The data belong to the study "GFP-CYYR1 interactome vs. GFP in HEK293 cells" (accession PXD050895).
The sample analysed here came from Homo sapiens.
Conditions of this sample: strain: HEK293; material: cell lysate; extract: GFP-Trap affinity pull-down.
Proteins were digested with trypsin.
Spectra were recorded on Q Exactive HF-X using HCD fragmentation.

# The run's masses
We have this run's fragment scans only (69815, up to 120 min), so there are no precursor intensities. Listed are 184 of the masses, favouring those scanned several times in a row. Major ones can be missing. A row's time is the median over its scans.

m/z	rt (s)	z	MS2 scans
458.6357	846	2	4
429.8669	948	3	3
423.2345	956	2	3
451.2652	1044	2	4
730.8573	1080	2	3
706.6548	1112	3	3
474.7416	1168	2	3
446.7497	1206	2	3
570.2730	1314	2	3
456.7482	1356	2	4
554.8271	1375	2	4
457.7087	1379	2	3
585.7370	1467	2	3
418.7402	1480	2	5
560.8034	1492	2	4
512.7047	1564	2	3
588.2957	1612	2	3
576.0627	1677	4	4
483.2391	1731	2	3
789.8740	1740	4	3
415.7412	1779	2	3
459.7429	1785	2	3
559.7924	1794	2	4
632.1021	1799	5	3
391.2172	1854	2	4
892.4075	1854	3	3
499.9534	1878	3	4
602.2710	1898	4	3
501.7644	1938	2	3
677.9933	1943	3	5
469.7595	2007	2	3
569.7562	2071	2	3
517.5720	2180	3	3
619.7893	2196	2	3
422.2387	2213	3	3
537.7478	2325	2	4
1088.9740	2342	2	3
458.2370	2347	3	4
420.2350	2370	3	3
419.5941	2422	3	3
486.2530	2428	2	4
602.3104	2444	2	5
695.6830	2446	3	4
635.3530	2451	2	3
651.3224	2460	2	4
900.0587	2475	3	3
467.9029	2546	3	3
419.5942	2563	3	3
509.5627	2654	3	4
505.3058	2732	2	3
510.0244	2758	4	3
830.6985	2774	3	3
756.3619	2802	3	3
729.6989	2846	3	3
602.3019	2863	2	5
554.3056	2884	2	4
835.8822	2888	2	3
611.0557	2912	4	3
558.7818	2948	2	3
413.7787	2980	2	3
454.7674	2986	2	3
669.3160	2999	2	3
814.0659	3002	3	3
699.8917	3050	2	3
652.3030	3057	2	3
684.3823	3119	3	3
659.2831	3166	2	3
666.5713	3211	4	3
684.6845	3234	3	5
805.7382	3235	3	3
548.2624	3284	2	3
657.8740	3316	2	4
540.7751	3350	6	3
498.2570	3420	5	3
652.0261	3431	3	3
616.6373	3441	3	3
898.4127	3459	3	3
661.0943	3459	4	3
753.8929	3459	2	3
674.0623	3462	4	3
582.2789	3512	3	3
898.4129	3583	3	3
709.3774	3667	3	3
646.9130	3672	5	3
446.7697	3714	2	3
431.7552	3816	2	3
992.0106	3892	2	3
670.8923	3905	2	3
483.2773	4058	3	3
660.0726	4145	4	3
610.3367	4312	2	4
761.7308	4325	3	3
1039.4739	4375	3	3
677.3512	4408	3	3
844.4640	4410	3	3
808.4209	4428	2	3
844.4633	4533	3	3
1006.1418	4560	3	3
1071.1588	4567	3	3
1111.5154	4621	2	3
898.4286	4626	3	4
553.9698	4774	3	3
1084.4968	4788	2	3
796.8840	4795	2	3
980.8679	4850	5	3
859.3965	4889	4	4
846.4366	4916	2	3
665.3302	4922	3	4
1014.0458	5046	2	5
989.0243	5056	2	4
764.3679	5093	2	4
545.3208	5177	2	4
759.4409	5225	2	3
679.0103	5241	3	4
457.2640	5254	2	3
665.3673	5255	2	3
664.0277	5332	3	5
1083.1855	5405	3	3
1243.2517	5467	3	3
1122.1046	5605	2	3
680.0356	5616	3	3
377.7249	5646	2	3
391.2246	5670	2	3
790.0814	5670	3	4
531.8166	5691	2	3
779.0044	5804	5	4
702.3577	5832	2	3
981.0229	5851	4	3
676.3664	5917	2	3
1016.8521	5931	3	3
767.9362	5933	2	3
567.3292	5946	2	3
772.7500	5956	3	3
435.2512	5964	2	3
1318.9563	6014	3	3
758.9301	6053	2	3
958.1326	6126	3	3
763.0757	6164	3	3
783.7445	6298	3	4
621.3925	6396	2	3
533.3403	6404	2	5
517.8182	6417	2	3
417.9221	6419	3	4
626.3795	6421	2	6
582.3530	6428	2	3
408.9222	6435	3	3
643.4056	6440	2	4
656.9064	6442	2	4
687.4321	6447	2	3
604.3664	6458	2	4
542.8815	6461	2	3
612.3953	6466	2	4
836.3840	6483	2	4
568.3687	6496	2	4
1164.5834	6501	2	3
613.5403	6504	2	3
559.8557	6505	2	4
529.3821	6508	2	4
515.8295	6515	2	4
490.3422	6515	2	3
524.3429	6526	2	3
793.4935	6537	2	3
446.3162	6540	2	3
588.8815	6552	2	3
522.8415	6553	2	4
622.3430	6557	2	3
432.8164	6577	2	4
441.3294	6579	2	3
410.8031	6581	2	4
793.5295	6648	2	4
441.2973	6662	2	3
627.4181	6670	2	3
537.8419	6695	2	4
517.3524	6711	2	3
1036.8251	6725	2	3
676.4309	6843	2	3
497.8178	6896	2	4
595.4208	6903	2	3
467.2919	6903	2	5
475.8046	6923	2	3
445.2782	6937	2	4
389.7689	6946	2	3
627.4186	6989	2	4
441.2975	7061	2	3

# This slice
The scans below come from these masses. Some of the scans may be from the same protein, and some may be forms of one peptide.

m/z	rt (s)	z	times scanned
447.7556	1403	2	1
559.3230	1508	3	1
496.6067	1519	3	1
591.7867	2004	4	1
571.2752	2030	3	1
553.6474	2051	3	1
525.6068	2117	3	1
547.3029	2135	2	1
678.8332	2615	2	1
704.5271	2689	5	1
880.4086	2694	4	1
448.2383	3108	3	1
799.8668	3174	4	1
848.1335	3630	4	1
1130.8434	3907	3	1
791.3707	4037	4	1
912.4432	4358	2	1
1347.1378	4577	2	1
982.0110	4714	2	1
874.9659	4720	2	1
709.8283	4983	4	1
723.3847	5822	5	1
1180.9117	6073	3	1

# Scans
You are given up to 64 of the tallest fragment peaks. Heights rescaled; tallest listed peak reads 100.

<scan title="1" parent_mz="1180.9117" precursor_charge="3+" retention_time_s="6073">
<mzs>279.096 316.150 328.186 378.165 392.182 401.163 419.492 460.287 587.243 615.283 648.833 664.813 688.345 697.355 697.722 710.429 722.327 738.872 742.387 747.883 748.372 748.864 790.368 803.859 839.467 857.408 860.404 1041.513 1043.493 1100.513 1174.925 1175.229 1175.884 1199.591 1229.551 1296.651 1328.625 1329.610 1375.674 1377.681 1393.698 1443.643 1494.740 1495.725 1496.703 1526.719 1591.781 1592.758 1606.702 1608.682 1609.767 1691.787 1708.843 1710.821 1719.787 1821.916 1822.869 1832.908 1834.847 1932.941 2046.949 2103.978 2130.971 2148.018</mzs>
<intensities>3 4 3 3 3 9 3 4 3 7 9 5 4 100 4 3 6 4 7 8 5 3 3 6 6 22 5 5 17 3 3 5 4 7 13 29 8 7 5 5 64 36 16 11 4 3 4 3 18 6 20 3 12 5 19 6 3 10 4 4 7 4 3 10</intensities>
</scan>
Call: [-17.0265]-QFLRDVDWGEVDYLIVDTPPGTSDEHLSVVR (99%)
Fragment matches: {"y4+": 460.287, "y6+": 710.429, "y7+": 839.467, "y9+": 1041.513, "y11+": 1199.591, "y12+": 1296.651, "y12++": 648.833, "y13+": 1393.698, "y13++": 697.355, "y14+": 1494.740, "y14++": 747.883, "y15+": 1609.767, "y16+": 1708.843, "y17+": 1821.916, "b6+": 742.387, "b7+": 857.408, "b8+": 1043.493, "b9+": 1100.513, "b10+": 1229.551, "b10++": 615.283, "b11+": 1328.625, "b11++": 664.813, "b12+": 1443.643, "b12++": 722.327, "b13+": 1606.702, "b13++": 803.859, "b14+": 1719.787, "b14++": 860.404, "b15+": 1832.908, "b17+": 2046.949, "b18+": 2148.018, "y13-H2O+": 1375.674, "y13-H2O++": 688.345, "y14-H2O++": 738.872, "y15-H2O+": 1591.781, "y15-NH3+": 1592.758, "b18-NH3+": 2130.971, "precursor-H2O+++": 1174.925, "precursor-NH3+++": 1175.229, "int(DY)": 279.096, "int(VDT)": 316.150, "int(IVD)": 328.186, "int(VDY)": 378.165, "int(DYL)": 392.182, "int(GEVD)": 401.163}

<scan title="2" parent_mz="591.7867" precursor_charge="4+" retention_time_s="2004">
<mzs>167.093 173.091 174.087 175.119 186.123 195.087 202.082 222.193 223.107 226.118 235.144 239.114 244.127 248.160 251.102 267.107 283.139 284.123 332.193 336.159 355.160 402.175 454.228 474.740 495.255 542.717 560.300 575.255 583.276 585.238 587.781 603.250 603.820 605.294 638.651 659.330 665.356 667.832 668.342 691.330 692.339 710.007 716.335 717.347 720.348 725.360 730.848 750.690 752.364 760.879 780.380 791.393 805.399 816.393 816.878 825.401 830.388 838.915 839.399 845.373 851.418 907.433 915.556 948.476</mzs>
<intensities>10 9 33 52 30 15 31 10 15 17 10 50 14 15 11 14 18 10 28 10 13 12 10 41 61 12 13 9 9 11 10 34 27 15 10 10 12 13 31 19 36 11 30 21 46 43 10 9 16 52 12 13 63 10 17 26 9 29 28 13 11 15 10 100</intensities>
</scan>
Call: NSSYVHGGLDSNGKPADAVYGQK (99%)
Fragment matches: {"y3+": 332.193, "y4+": 495.255, "y6+": 665.356, "y7+": 780.380, "y8+": 851.418, "y9+": 948.476, "y9++": 474.740, "y13++": 667.832, "y14++": 725.360, "y17++": 838.915, "y18++": 907.433, "y18+++": 605.294, "y22+++": 750.690, "b2+": 202.082, "y13-NH3++": 659.330, "y14-H2O++": 716.335, "y17-NH3++": 830.388, "a2+": 174.087, "int(PAD)": 284.123, "int(PADA)": 355.160, "int(PADAV)": 454.228}

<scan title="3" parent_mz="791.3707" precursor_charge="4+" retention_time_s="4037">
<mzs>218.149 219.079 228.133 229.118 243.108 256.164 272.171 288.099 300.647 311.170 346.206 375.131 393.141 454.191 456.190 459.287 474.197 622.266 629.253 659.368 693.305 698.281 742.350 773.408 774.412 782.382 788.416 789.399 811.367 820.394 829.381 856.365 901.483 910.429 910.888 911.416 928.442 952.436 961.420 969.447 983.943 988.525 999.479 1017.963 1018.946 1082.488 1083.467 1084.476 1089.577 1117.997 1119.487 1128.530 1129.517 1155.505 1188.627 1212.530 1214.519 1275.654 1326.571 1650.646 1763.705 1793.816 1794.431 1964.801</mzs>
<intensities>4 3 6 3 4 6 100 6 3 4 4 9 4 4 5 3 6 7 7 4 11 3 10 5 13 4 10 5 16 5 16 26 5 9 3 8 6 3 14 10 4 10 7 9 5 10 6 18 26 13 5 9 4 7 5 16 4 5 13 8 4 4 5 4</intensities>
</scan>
Call: AYHEQLSVAEITNACFEPANQM[+15.9949]VKCD[-18.0106]PR (30%); alternatively AYHEQLSVAEITNACFE[-18.0106]PANQM[+15.9949]VKCDPR (5%)
These differ only in where the modification sits.
Fragment matches, taking the likeliest candidate: {"y2+": 272.171, "y5++": 300.647, "y12++": 693.305, "y16++": 910.888, "y17++": 961.420, "y18++": 1017.963, "y19++": 1082.488, "y20++": 1117.997, "b6+": 742.350, "b7+": 829.381, "b8+": 928.442, "b9+": 999.479, "b10+": 1128.530, "y4-H2O+": 454.191, "b7-H2O+": 811.367, "b8-H2O+": 910.429, "b8-NH3+": 911.416, "int(NQ)": 243.108}

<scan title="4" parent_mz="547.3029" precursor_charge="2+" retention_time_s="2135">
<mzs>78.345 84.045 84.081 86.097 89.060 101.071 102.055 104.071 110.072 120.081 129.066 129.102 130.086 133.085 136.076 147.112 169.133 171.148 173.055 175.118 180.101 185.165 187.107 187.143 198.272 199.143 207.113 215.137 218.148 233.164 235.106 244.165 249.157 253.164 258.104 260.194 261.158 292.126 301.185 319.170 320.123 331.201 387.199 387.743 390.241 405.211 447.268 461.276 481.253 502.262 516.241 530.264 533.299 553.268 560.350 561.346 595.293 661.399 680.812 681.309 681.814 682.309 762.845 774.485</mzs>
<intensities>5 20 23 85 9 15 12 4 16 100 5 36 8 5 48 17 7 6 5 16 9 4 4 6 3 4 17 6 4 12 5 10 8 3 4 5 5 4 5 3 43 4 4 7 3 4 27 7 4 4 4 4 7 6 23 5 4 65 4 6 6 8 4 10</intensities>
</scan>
Call: GDFITIGSRK (99%)
Fragment matches: {"y1+": 147.112, "y3+": 390.241, "y4+": 447.268, "y5+": 560.350, "y6+": 661.399, "y6++": 331.201, "y7+": 774.485, "y7++": 387.743, "y8++": 461.276, "b2+": 173.055, "b3+": 320.123, "y1-H2O+": 129.102, "y1-NH3+": 130.086, "b5-H2O+": 516.241, "a3+": 292.126, "int(IT-CO)": 187.143, "int(IT)": 215.137, "int(FI-CO)": 233.164, "int(FI)": 261.158, "Imm-K-NH3": 84.081, "Imm-L/I": 86.097, "Imm-F": 120.081}

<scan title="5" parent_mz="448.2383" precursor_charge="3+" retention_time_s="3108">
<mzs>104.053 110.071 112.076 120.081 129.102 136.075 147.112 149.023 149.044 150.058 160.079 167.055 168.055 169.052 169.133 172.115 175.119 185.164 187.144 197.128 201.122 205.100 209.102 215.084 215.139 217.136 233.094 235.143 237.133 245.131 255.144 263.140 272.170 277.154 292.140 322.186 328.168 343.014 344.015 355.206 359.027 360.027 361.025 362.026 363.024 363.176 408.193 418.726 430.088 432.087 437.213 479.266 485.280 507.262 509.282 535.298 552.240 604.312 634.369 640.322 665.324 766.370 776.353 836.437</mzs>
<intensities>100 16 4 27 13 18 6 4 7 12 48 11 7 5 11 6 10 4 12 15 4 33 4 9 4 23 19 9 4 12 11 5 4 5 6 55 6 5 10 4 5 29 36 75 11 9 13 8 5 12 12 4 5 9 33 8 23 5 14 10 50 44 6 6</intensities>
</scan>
Call: MLYVPVMPGHAK (99%)
Fragment matches: {"y1+": 147.112, "y3+": 355.206, "y5+": 509.282, "y5++": 255.144, "y6+": 640.322, "y8+": 836.437, "y8++": 418.726, "b2+": 245.131, "b3+": 408.193, "b4+": 507.262, "b5+": 604.312, "y1-H2O+": 129.102, "y2-NH3+": 201.122, "a2+": 217.136, "a4+": 479.266, "int(PGH)": 292.140, "int(PVM)": 328.168, "int(PGHA)": 363.176, "Imm-M": 104.053, "Imm-H": 110.071, "Imm-Y": 136.075}

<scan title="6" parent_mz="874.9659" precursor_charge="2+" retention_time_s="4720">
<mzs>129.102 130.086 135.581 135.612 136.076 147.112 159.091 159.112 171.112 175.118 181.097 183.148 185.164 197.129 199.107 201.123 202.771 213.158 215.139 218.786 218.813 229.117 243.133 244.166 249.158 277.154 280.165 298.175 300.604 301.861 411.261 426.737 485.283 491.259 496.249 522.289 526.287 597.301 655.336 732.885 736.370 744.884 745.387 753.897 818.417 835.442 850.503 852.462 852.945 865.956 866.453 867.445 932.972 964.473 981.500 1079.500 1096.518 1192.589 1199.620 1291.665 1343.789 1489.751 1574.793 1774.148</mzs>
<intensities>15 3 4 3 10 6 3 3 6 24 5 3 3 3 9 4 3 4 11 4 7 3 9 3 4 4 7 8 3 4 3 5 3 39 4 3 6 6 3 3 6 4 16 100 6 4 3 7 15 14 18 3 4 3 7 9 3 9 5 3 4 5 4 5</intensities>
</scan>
Call: LEPTVIDEVRTGTYR (99%)
Fragment matches: {"y1+": 175.118, "y4+": 496.249, "y5+": 597.301, "y7+": 852.462, "y7++": 426.737, "y8+": 981.500, "y8++": 491.259, "y9+": 1096.518, "y13++": 753.897, "y14++": 818.417, "b2+": 243.133, "b14+": 1574.793, "y6-NH3+": 736.370, "y7-NH3+": 835.442, "y8-NH3+": 964.473, "y9-NH3+": 1079.500, "y10-NH3+": 1192.589, "y11-NH3+": 1291.665, "y13-NH3+": 1489.751, "y13-H2O++": 744.884, "y13-NH3++": 745.387, "b5-H2O+": 522.289, "a2+": 215.139, "precursor-H2O++": 865.956, "precursor-NH3++": 866.453, "int(PT-CO)": 171.112, "int(PT-H2O)": 181.097, "int(VI-CO)": 185.164, "int(PT)": 199.107, "int(TV)": 201.123, "int(VI)": 213.158, "int(ID)": 229.117, "int(PTV-H2O)": 280.165, "int(PTV)": 298.175, "int(PTVI)": 411.261, "int(PTVID)": 526.287, "Imm-Y": 136.076}

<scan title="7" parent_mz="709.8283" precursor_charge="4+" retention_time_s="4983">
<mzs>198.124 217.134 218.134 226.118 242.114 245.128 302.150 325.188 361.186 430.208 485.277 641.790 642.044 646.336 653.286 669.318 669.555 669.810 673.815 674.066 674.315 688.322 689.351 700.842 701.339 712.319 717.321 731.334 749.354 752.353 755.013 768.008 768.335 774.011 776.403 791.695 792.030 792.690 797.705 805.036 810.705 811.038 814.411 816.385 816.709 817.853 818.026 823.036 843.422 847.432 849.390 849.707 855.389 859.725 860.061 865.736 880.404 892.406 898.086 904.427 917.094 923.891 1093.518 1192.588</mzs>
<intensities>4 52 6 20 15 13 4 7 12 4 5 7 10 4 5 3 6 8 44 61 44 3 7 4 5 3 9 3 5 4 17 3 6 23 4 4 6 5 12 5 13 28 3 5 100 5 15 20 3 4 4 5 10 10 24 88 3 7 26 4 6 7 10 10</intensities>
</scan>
Call: MIISTM[+15.9949]EPQVSNGPTSNTSNGPSSNNR (55%); alternatively M[+15.9949]IISTMEPQVSNGPTSNTSNGPSSNNR (5%)
These differ only in where the modification sits.
Fragment matches, taking the likeliest candidate: {"y6+": 674.315, "y7+": 731.334, "b2+": 245.128, "a2+": 217.134}

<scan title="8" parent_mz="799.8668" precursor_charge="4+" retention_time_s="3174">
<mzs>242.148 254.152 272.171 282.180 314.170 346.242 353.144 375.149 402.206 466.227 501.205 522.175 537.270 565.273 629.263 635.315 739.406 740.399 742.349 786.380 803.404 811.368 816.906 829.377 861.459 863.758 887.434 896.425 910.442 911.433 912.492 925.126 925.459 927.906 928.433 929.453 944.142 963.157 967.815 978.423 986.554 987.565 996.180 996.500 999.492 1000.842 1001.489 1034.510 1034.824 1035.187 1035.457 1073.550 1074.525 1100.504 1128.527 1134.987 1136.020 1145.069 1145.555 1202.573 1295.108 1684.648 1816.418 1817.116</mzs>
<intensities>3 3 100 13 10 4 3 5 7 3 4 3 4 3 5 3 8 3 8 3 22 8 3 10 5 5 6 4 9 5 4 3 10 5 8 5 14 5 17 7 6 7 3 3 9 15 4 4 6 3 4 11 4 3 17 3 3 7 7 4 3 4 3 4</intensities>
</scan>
Call: AYHEQLSVAEITNACFEPANQM[+31.9898]VKCDPR (15%); alternatively AYHEQLSVAEITNAC[+31.9898]FEPANQMVKCDPR (10%); alternatively AYHEQLSVAEITNACFEPANQMVKC[+31.9898]DPR (10%)
These differ only in where the modification sits.
Fragment matches, taking the likeliest candidate: {"y2+": 272.171, "y16++": 927.906, "y17++": 978.423, "y20++": 1134.987, "b4+": 501.205, "b5+": 629.263, "b6+": 742.349, "b7+": 829.377, "b9+": 999.492, "b10+": 1128.527, "b7-H2O+": 811.368, "b8-H2O+": 910.442, "b8-NH3+": 911.433, "int(AEI)": 314.170}

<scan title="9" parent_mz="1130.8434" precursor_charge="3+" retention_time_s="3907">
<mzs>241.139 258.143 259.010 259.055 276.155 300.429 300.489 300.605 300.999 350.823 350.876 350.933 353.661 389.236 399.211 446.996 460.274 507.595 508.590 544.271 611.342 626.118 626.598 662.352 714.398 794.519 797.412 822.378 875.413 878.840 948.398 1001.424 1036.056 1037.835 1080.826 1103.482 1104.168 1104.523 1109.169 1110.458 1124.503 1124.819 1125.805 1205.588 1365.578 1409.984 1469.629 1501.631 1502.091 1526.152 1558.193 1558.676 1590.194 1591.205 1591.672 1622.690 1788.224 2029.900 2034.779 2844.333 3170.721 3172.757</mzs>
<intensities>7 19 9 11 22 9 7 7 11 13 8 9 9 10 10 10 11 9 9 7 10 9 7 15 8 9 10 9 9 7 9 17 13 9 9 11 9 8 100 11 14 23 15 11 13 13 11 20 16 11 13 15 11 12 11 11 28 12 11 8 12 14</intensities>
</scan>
Call: RAFVHWYVGEGM[+15.9949]EEGEFSEAREDMAALEK as its M+1 isotope (25%); alternatively RAFVHWYVGEGM[+15.9949]EEGEFSEAR[+0.9840]EDMAALEK (15%)
Either deamidation, or the instrument picked a heavier isotope.
Fragment matches, taking the likeliest candidate: {"y2+": 276.155, "y3+": 389.236, "y4+": 460.274, "y6+": 662.352, "b5+": 611.342, "b6+": 797.412, "b6++": 399.211, "y2-H2O+": 258.143, "precursor-CH4SO+++": 1109.169, "precursor-H2O+++": 1124.503, "precursor-NH3+++": 1124.819}

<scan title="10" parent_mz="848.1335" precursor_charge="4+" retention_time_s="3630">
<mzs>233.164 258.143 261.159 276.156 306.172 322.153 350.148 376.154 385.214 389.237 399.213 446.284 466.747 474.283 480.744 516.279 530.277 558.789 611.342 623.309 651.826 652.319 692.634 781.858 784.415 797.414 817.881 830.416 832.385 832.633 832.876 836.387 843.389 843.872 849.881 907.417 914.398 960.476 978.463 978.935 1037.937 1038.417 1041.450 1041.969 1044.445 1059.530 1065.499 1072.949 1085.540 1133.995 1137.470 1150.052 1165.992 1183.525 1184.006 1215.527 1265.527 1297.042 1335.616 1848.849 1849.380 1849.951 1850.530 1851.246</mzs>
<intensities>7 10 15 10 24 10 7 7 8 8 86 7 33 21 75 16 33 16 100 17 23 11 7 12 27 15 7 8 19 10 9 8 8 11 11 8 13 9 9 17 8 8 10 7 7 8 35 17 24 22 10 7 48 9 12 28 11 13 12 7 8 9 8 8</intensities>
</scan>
Call: RAFVHWYVGEGMEEGEFSEAREDM[+15.9949]AALEK (90%)
Fragment matches: {"y2+": 276.156, "y3+": 389.237, "y15++": 849.881, "y16++": 914.398, "y17++": 978.935, "y18++": 1044.445, "y19++": 1072.949, "y20++": 1137.470, "y21++": 1165.992, "y22++": 1215.527, "y23++": 1297.042, "b4+": 474.283, "b5+": 611.342, "b5++": 306.172, "b6+": 797.414, "b6++": 399.213, "b7+": 960.476, "b7++": 480.744, "b8++": 530.277, "b9++": 558.789, "b10++": 623.309, "b11++": 651.826, "b13++": 781.858, "y2-H2O+": 258.143, "y15-CH4SO++": 817.881, "y21-CH4SO++": 1133.995, "y22-CH4SO++": 1183.525, "a4+": 446.284, "precursor-NH3++++": 843.872, "int(WY-CO)": 322.153, "int(WY)": 350.148}

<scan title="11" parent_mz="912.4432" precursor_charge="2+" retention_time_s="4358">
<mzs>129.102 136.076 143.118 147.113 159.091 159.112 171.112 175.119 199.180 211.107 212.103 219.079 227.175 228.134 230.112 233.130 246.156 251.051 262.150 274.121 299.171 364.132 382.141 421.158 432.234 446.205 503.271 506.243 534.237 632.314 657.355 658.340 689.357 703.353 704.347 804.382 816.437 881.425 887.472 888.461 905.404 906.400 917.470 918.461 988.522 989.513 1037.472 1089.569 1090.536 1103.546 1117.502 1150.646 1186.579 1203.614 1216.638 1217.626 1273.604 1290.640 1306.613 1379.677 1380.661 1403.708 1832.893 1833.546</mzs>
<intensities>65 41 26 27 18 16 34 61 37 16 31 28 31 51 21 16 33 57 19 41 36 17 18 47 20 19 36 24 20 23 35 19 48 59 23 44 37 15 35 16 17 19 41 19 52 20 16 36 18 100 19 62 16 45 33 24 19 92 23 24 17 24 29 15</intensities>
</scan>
Call: AVCM[+15.9949]LSNTTAIAEAWAR (99%)
Fragment matches: {"y1+": 175.119, "y2+": 246.156, "y3+": 432.234, "y4+": 503.271, "y5+": 632.314, "y6+": 703.353, "y7+": 816.437, "y8+": 887.472, "y9+": 988.522, "y10+": 1089.569, "y11+": 1203.614, "y12+": 1290.640, "b2+": 171.112, "b3+": 274.121, "b4+": 421.158, "b5+": 534.237, "y11-NH3+": 1186.579, "y12-NH3+": 1273.604, "a2+": 143.118, "a5+": 506.243, "Imm-W": 159.091}

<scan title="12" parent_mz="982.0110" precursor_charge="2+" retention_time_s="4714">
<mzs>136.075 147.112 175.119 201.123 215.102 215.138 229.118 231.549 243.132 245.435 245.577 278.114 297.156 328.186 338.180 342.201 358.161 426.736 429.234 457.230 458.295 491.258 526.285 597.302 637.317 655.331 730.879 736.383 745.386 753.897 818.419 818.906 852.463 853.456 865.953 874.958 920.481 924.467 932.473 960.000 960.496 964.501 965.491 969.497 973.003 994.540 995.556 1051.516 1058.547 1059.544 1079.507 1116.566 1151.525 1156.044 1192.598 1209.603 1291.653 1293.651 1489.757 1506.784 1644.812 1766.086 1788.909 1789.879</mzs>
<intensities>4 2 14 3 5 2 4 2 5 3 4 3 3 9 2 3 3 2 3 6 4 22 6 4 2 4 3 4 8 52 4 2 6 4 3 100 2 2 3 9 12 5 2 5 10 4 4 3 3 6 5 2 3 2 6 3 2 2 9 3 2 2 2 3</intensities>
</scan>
Against scan 6, the neutral mass is about 214.09 Da heavier. Shared peaks include that scan's y1+, y5+, y7+, y8++, y13++ and y14++. Shifted by that mass: scan 6's b2+ to 457.230 (b4+ here), b14+ to 1788.909 (b16+ here).
Call: VDLEPTVIDEVRTGTYR (99%)
Fragment matches: {"y1+": 175.119, "y2+": 338.180, "y5+": 597.302, "y7+": 852.463, "y8++": 491.258, "y10+": 1209.603, "y13+": 1506.784, "y13++": 753.897, "y14++": 818.419, "y15++": 874.958, "y16++": 932.473, "b2+": 215.102, "b3+": 328.186, "b4+": 457.230, "b6+": 655.331, "b16+": 1788.909, "y9-NH3+": 1079.507, "y11-NH3+": 1291.653, "y13-NH3+": 1489.757, "y13-NH3++": 745.386, "y15-H2O++": 865.953, "b6-H2O+": 637.317, "b7-H2O+": 736.383, "b9-H2O+": 964.501, "b11-H2O+": 1192.598, "a4+": 429.234, "precursor-H2O++": 973.003, "int(TV)": 201.123, "int(LE-CO)": 215.138, "int(DL)": 229.118, "int(LE)": 243.132, "int(DLE)": 358.161, "int(PTVID)": 526.285, "Imm-Y": 136.075}

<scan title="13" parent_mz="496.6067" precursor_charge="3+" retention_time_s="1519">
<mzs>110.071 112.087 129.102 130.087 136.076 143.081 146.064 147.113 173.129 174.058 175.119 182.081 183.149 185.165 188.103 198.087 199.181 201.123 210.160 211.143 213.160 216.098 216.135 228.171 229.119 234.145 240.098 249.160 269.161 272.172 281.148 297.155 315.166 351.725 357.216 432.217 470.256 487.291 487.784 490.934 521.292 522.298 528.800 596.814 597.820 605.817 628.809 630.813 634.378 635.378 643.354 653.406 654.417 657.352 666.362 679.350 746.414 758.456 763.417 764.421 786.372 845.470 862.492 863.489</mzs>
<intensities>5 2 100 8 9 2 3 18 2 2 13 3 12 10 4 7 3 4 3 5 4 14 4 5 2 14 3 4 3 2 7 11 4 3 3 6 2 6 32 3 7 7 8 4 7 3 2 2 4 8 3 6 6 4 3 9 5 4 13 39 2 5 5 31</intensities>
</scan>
Call: LYLRRPAADGAER (90%)
Fragment matches: {"y1+": 175.119, "y3++": 188.103, "y4+": 432.217, "y8+": 786.372, "b5++": 351.725, "b9++": 528.800, "b12++": 657.352, "y11-NH3++": 597.820, "y12-NH3++": 679.350, "a2+": 249.160, "precursor-NH3+++": 490.934, "Imm-R-NH3": 112.087, "Imm-Y": 136.076}

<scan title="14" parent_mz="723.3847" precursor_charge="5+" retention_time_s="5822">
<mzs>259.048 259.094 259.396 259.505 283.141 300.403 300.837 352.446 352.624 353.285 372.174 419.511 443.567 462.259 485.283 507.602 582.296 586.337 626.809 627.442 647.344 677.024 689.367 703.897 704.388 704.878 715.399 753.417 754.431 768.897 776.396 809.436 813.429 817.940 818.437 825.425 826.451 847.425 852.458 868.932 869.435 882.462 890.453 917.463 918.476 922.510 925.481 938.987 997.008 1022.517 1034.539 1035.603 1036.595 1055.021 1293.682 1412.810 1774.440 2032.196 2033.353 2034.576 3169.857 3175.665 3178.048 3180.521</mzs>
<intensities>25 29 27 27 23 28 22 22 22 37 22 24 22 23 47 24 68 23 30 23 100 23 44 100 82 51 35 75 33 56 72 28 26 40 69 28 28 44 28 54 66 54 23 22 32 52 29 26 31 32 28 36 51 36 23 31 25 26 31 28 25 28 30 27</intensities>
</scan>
Call: AEPDVKKLEDQLQGGQLEEVILQAEHELNLAR (90%)
Fragment matches: {"y6+": 715.399, "y7+": 852.458, "y11+": 1293.682, "y11++": 647.344, "y12++": 703.897, "y13++": 753.417, "y14++": 817.940, "y15++": 882.462, "y16++": 938.987, "y27+++": 1034.539, "b14++": 776.396, "b16++": 868.932, "b17++": 925.481, "y10-NH3++": 582.296, "y14-NH3++": 809.436, "y18-H2O++": 1022.517, "int(LEE)": 372.174, "y14++ isotope": 818.437, "b16++ isotope": 869.435}

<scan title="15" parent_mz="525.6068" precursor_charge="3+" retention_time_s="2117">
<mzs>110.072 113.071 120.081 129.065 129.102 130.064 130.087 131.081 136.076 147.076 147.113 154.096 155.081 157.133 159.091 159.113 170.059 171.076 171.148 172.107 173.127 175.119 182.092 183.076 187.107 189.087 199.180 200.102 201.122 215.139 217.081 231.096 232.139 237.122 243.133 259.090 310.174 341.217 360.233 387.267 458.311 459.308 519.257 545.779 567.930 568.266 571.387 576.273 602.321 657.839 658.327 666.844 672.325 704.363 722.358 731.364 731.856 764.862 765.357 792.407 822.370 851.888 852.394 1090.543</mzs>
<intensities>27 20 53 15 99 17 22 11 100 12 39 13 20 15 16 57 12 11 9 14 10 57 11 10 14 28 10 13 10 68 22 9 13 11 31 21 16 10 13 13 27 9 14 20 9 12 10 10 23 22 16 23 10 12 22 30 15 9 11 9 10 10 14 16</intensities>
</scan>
Call: IEELGSELKEHYK (99%)
Fragment matches: {"y1+": 147.113, "y2+": 310.174, "y4+": 576.273, "y5+": 704.363, "y9+": 1090.543, "y9++": 545.779, "y10++": 602.321, "y11++": 666.844, "y12++": 731.364, "b2+": 243.133, "y1-H2O+": 129.102, "y1-NH3+": 130.087, "y2-NH3++": 147.076, "y11-H2O++": 657.839, "y11-NH3++": 658.327, "y12-H2O++": 722.358, "a2+": 215.139, "Imm-H": 110.072, "Imm-Y": 136.076}

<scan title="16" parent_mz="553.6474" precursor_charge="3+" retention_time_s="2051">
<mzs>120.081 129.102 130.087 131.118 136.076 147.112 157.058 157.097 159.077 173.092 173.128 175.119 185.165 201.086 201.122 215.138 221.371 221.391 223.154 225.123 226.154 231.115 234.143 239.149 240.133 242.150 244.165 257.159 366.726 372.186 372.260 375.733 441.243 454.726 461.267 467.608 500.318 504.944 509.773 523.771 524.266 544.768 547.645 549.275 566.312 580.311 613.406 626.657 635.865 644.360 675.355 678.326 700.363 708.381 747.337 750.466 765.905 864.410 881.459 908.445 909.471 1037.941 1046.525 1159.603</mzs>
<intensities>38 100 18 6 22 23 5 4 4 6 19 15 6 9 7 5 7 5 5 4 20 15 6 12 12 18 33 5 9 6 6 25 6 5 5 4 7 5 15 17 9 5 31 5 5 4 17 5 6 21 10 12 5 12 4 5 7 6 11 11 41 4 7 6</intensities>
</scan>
Call: [-17.0265]-QFLFRPHHIQKPK (99%)
Fragment matches: {"y1+": 147.112, "y2+": 244.165, "y3+": 372.260, "y4+": 500.318, "y5+": 613.406, "y6+": 750.466, "y6++": 375.733, "b3+": 372.186, "b5+": 675.355, "b7+": 909.471, "b8+": 1046.525, "b8++": 523.771, "b9+": 1159.603, "b9++": 580.311, "b11++": 708.381, "y1-H2O+": 129.102, "y1-NH3+": 130.087, "y2-H2O+": 226.154, "y4-NH3++": 242.150, "y10-NH3++": 635.865, "a2+": 231.115, "precursor-H2O+++": 547.645, "int(QK)": 257.159, "Imm-F": 120.081}

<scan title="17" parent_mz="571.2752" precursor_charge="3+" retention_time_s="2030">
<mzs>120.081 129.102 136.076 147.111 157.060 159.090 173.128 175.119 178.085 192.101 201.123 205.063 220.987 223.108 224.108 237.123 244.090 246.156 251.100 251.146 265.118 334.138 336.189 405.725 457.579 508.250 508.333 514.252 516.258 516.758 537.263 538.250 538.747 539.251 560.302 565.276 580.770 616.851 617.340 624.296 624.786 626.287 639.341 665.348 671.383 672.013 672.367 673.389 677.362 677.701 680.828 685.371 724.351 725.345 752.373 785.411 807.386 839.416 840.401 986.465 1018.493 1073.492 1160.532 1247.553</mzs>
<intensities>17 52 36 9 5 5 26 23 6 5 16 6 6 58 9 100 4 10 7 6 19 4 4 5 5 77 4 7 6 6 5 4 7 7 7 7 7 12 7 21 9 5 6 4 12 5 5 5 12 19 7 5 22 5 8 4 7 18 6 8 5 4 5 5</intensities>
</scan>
Call: TYSLSSSFSSSSSTRK (99%)
Fragment matches: {"y1+": 147.111, "y6+": 665.348, "y7+": 752.373, "y8+": 839.416, "y9+": 986.465, "y10+": 1073.492, "y10++": 537.263, "y11+": 1160.532, "y11++": 580.770, "y12+": 1247.553, "y12++": 624.296, "y13++": 680.828, "y14++": 724.351, "b2+": 265.118, "y1-H2O+": 129.102, "y5-H2O+": 560.302, "b3-H2O+": 334.138, "a2+": 237.123, "precursor-H2O+++": 565.276, "Imm-F": 120.081, "Imm-Y": 136.076}

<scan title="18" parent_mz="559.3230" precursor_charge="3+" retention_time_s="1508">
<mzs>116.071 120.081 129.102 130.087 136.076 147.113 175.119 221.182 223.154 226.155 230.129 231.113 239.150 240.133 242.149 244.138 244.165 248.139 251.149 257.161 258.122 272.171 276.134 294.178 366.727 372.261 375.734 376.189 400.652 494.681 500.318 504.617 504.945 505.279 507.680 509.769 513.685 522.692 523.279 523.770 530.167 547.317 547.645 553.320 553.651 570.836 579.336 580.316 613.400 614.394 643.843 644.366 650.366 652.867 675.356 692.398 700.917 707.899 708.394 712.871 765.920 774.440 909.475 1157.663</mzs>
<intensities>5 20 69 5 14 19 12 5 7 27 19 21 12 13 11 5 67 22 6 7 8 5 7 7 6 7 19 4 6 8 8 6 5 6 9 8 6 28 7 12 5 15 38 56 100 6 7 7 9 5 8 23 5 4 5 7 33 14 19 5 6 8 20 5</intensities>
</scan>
Against scan 16, this peptide measures about 17.03 Da heavier. The peaks in common include scan 16's y1+, y2+, y3+, y4+, y5+ and y6++.
Call: QFLFRPHHIQKPK (99%)
Fragment matches: {"y1+": 147.113, "y2+": 244.165, "y3+": 372.261, "y4+": 500.318, "y5+": 613.400, "y6++": 375.734, "y9++": 570.836, "y11++": 700.917, "b2+": 276.134, "y1-H2O+": 129.102, "y1-NH3+": 130.087, "y2-H2O+": 226.155, "y4-NH3++": 242.149, "b2-H2O+": 258.122, "b5-NH3+": 675.356, "b7-NH3+": 909.475, "b8-H2O++": 523.279, "b8-NH3++": 523.770, "b9-NH3++": 580.316, "b10-H2O++": 643.843, "b11-H2O++": 707.899, "b11-NH3++": 708.394, "a2+": 248.139, "precursor-H2O+++": 553.320, "precursor-NH3+++": 553.651, "int(HI-CO)": 223.154, "int(HI)": 251.149, "int(QK)": 257.161, "Imm-F": 120.081}

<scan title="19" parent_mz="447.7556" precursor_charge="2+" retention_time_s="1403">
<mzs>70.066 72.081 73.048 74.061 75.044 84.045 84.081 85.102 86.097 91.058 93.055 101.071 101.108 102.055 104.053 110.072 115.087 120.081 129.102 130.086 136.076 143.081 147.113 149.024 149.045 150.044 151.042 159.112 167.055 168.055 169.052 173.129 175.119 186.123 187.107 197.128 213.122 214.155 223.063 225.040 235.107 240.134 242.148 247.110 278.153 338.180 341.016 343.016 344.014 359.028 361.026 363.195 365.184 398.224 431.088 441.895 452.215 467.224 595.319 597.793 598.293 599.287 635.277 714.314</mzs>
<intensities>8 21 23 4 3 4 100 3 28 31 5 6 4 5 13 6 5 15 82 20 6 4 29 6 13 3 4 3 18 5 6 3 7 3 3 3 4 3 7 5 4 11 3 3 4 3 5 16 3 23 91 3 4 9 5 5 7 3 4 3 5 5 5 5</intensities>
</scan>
Call: VSLKEYR (90%)
Fragment matches: {"y1+": 175.119, "y2+": 338.180, "y3+": 467.224, "y4+": 595.319, "y6++": 398.224, "b2+": 187.107, "a2+": 159.112, "Imm-V": 72.081, "Imm-E-H2O": 84.045, "Imm-K-NH3": 84.081, "Imm-L/I": 86.097, "Imm-K": 101.108, "Imm-E": 102.055, "Imm-Y": 136.076}
Probable second peptide in the scan: KQLEKDFSSMK [z=3] - y1+ 147.113, y2+ 278.153, y3+ 365.184, y4+ 452.215, y5+ 599.287, y6+ 714.314

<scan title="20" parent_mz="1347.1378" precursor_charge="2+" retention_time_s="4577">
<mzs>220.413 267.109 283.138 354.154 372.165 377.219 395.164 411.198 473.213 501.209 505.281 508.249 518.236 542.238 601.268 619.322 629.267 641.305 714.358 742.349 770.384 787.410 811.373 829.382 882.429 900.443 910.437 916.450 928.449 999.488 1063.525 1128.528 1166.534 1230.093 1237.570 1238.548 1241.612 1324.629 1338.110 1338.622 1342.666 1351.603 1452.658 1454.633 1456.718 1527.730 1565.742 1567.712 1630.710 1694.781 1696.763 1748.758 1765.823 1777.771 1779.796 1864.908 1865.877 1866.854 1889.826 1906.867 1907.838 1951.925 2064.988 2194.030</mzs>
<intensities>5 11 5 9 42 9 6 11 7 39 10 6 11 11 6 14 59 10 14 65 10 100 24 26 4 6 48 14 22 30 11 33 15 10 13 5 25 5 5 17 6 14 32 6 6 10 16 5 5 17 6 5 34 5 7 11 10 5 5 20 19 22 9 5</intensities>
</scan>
Call: AYHEQLSVAEITNACFEPANQMVK (99%)
Fragment matches: {"y3+": 377.219, "y4+": 505.281, "y5+": 619.322, "y7+": 787.410, "y8+": 916.450, "y9+": 1063.525, "y10+": 1166.534, "y11+": 1237.570, "y12+": 1351.603, "y13+": 1452.658, "y14+": 1565.742, "y15+": 1694.781, "y16+": 1765.823, "y17+": 1864.908, "y18+": 1951.925, "y19+": 2064.988, "y22++": 1230.093, "b3+": 372.165, "b4+": 501.209, "b5+": 629.267, "b6+": 742.349, "b7+": 829.382, "b8+": 928.449, "b9+": 999.488, "b10+": 1128.528, "b11+": 1241.612, "b12+": 1342.666, "b13+": 1456.718, "b14+": 1527.730, "b17+": 1906.867, "y7-NH3+": 770.384, "b3-H2O+": 354.154, "b7-H2O+": 811.373, "b8-H2O+": 910.437, "b17-NH3+": 1889.826, "a4+": 473.213, "a5+": 601.268, "a6+": 714.358, "precursor-NH3++": 1338.622, "int(HE)": 267.109, "int(PAN)": 283.138, "int(HEQ)": 395.164, "int(PANQ)": 411.198, "int(HEQL)": 508.249, "int(PANQM)": 542.238, "int(PANQMV)": 641.305}

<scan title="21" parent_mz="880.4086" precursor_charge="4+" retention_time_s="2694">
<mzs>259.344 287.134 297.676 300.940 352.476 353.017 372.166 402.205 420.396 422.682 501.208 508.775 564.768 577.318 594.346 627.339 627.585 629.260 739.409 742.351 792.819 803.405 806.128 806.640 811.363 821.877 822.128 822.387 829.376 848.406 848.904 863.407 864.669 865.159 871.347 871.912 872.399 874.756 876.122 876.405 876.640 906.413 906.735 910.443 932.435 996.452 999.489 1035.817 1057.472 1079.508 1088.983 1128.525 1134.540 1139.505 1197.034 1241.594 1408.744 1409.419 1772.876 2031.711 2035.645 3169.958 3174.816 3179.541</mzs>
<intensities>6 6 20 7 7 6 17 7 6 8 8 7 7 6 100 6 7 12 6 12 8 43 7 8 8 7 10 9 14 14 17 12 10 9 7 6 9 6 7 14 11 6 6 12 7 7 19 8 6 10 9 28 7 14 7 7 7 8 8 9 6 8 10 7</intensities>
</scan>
Call: AYHEQLSVAEITNACFEPANQMVKC[+31.9898]DPRHGK (20%); alternatively AYHEQLSVAEITNACFEPANQM[+31.9898]VKCDPRHGK (10%); alternatively AYHEQLSVAEITNAC[+31.9898]FEPANQMVKCDPRHGK (10%)
These differ only in where the modification sits.
Fragment matches, taking the likeliest candidate: {"y5+": 594.346, "y5++": 297.676, "y7++": 422.682, "y17++": 996.452, "y19++": 1088.983, "y20++": 1139.505, "y29++++": 821.877, "b3+": 372.166, "b4+": 501.208, "b5+": 629.260, "b6+": 742.351, "b7+": 829.376, "b9+": 999.489, "b10+": 1128.525, "b10++": 564.768, "b11+": 1241.594, "y5-NH3+": 577.318, "b7-H2O+": 811.363, "b8-H2O+": 910.443, "int(TNA)": 287.134, "y29++++ isotope": 822.128}

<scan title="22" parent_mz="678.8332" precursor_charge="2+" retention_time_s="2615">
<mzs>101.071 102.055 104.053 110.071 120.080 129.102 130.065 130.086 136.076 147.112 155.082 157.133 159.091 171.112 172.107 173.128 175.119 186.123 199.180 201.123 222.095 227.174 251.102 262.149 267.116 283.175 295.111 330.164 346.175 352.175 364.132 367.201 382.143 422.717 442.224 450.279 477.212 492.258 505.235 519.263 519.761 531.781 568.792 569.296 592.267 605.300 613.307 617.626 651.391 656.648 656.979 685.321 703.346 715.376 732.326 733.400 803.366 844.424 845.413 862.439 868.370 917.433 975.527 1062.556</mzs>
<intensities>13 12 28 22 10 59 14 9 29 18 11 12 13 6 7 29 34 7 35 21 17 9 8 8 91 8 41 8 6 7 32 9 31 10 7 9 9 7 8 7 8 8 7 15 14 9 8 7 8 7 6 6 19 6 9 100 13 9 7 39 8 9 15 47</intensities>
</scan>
Call: MYSIEPADRFK (99%)
Fragment matches: {"y1+": 147.112, "y3+": 450.279, "y6+": 733.400, "y6++": 367.201, "y7+": 862.439, "y8+": 975.527, "y9+": 1062.556, "y9++": 531.781, "y10++": 613.307, "b2+": 295.111, "b3+": 382.143, "y1-H2O+": 129.102, "y1-NH3+": 130.086, "y7-H2O+": 844.424, "y7-NH3+": 845.413, "y7-H2O++": 422.717, "b3-H2O+": 364.132, "b4-H2O+": 477.212, "a2+": 267.116, "int(SI-CO)": 173.128, "int(SI)": 201.123, "int(YS)": 251.102, "int(SIE)": 330.164, "Imm-E": 102.055, "Imm-M": 104.053, "Imm-F": 120.080, "Imm-Y": 136.076}

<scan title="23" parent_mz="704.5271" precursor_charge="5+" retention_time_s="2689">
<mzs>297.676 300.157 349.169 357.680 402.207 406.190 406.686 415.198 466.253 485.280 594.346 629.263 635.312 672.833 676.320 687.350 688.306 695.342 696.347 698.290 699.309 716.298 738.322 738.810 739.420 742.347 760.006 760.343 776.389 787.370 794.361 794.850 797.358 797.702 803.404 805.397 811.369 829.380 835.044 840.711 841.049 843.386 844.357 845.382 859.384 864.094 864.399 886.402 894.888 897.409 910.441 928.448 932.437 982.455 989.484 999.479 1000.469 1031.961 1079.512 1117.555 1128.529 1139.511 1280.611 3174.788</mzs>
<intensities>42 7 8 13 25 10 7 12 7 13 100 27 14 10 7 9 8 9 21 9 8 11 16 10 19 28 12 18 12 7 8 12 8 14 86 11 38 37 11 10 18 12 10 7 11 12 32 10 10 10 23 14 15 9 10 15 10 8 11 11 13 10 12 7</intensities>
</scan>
Call: AYHEQLSVAEITNACFEPANQMVKC[+31.9898]DPRHGK (15%); alternatively AYHEQLSVAEITNAC[+31.9898]FEPANQMVKCDPRHGK (10%); alternatively AYHEQLSVAEITNACFEPANQM[+31.9898]VKCDPRHGK (10%)
These differ only in where the modification sits.
Fragment matches, taking the likeliest candidate: {"y5+": 594.346, "y5++": 297.676, "y7+": 844.357, "y18++": 1031.961, "y18+++": 688.306, "y20++": 1139.511, "y20+++": 760.006, "y21+++": 797.702, "y22+++": 840.711, "y23+++": 864.399, "y24+++": 897.409, "b5+": 629.263, "b6+": 742.347, "b7+": 829.380, "b7++": 415.198, "b8+": 928.448, "b9+": 999.479, "b10+": 1128.529, "b7-H2O+": 811.369, "b7-H2O++": 406.190, "b7-NH3++": 406.686, "b8-H2O+": 910.441, "b9-NH3+": 982.455, "y20+++ isotope": 760.343, "y22+++ isotope": 841.049}

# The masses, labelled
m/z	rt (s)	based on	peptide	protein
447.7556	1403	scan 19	VSLKEYR	CCNT1
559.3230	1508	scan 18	QFLFRPHHIQKPK	UBA6
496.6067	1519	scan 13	LYLRRPAADGAER	POLA2
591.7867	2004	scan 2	NSSYVHGGLDSNGKPADAVYGQK	G3BP1
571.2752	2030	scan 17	TYSLSSSFSSSSSTRK	CCNT1
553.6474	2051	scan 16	[-17.0265]-QFLFRPHHIQKPK	UBA6
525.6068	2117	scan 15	IEELGSELKEHYK	POLA2
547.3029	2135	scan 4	GDFITIGSRK	AGK
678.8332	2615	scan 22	MYSIEPADRFK	UBA6
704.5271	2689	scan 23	AYHEQLSVAEITNACFEPANQMVKC[+31.9898]DPRHGK (only a guess)	TUBA1B (or a close relative), if the peptide is right
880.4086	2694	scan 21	AYHEQLSVAEITNACFEPANQMVKC[+31.9898]DPRHGK (only a guess)	TUBA1B (or a close relative), if the peptide is right
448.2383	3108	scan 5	MLYVPVMPGHAK	UBA6
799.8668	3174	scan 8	AYHEQLSVAEITNACFEPANQM[+31.9898]VKCDPR (only a guess)	TUBA1B (or a close relative), if the peptide is right
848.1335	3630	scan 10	RAFVHWYVGEGMEEGEFSEAREDM[+15.9949]AALEK	TUBA1B (or a close relative)
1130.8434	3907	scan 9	RAFVHWYVGEGM[+15.9949]EEGEFSEAREDMAALEK as its M+1 isotope (only a guess)	TUBA1B (or a close relative), if the peptide is right
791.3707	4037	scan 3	AYHEQLSVAEITNACFEPANQM[+15.9949]VKCD[-18.0106]PR (only a guess)	TUBA1B (or a close relative), if the peptide is right
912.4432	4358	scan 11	AVCM[+15.9949]LSNTTAIAEAWAR	TUBA1B (or a close relative)
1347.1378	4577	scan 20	AYHEQLSVAEITNACFEPANQMVK	TUBA1B (or a close relative)
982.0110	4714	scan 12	VDLEPTVIDEVRTGTYR	TUBA1B (or a close relative)
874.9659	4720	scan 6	LEPTVIDEVRTGTYR	TUBA1B (or a close relative)
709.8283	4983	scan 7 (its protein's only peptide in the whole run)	MIISTM[+15.9949]EPQVSNGPTSNTSNGPSSNNR (uncertain)	ELAVL4, if the peptide is right (rests on one peptide)
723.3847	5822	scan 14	AEPDVKKLEDQLQGGQLEEVILQAEHELNLAR	NDUFA5
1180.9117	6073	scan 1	[-17.0265]-QFLRDVDWGEVDYLIVDTPPGTSDEHLSVVR	NUBP1

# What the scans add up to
- Scans 5, 16, 18 and 22: 3 peptides of Ubiquitin-like modifier-activating enzyme 6 (UBA6, A0AVT1). These scans cover residues 509-521, 872-882 and 992-1003 of its 1052 residues.
- Scans 6, 10, 11, 12 and 20: 5 peptides of Tubulin alpha-1B chain (TUBA1B, P68363). These scans cover residues 68-84, 281-304, 374-390 and 402-430 of its 451 residues. Each could also come from a close relative. Scans 3, 8, 9, 21 and 23 may belong here too.
- Scans 13 and 15: 2 peptides of DNA polymerase alpha subunit B (POLA2, Q14181). These scans cover residues 224-236 and 574-586 of its 598 residues.
- Scans 17 and 19: 2 peptides of Cyclin-T1 (CCNT1, O60563). These scans cover residues 387-393 and 558-573 of its 726 residues.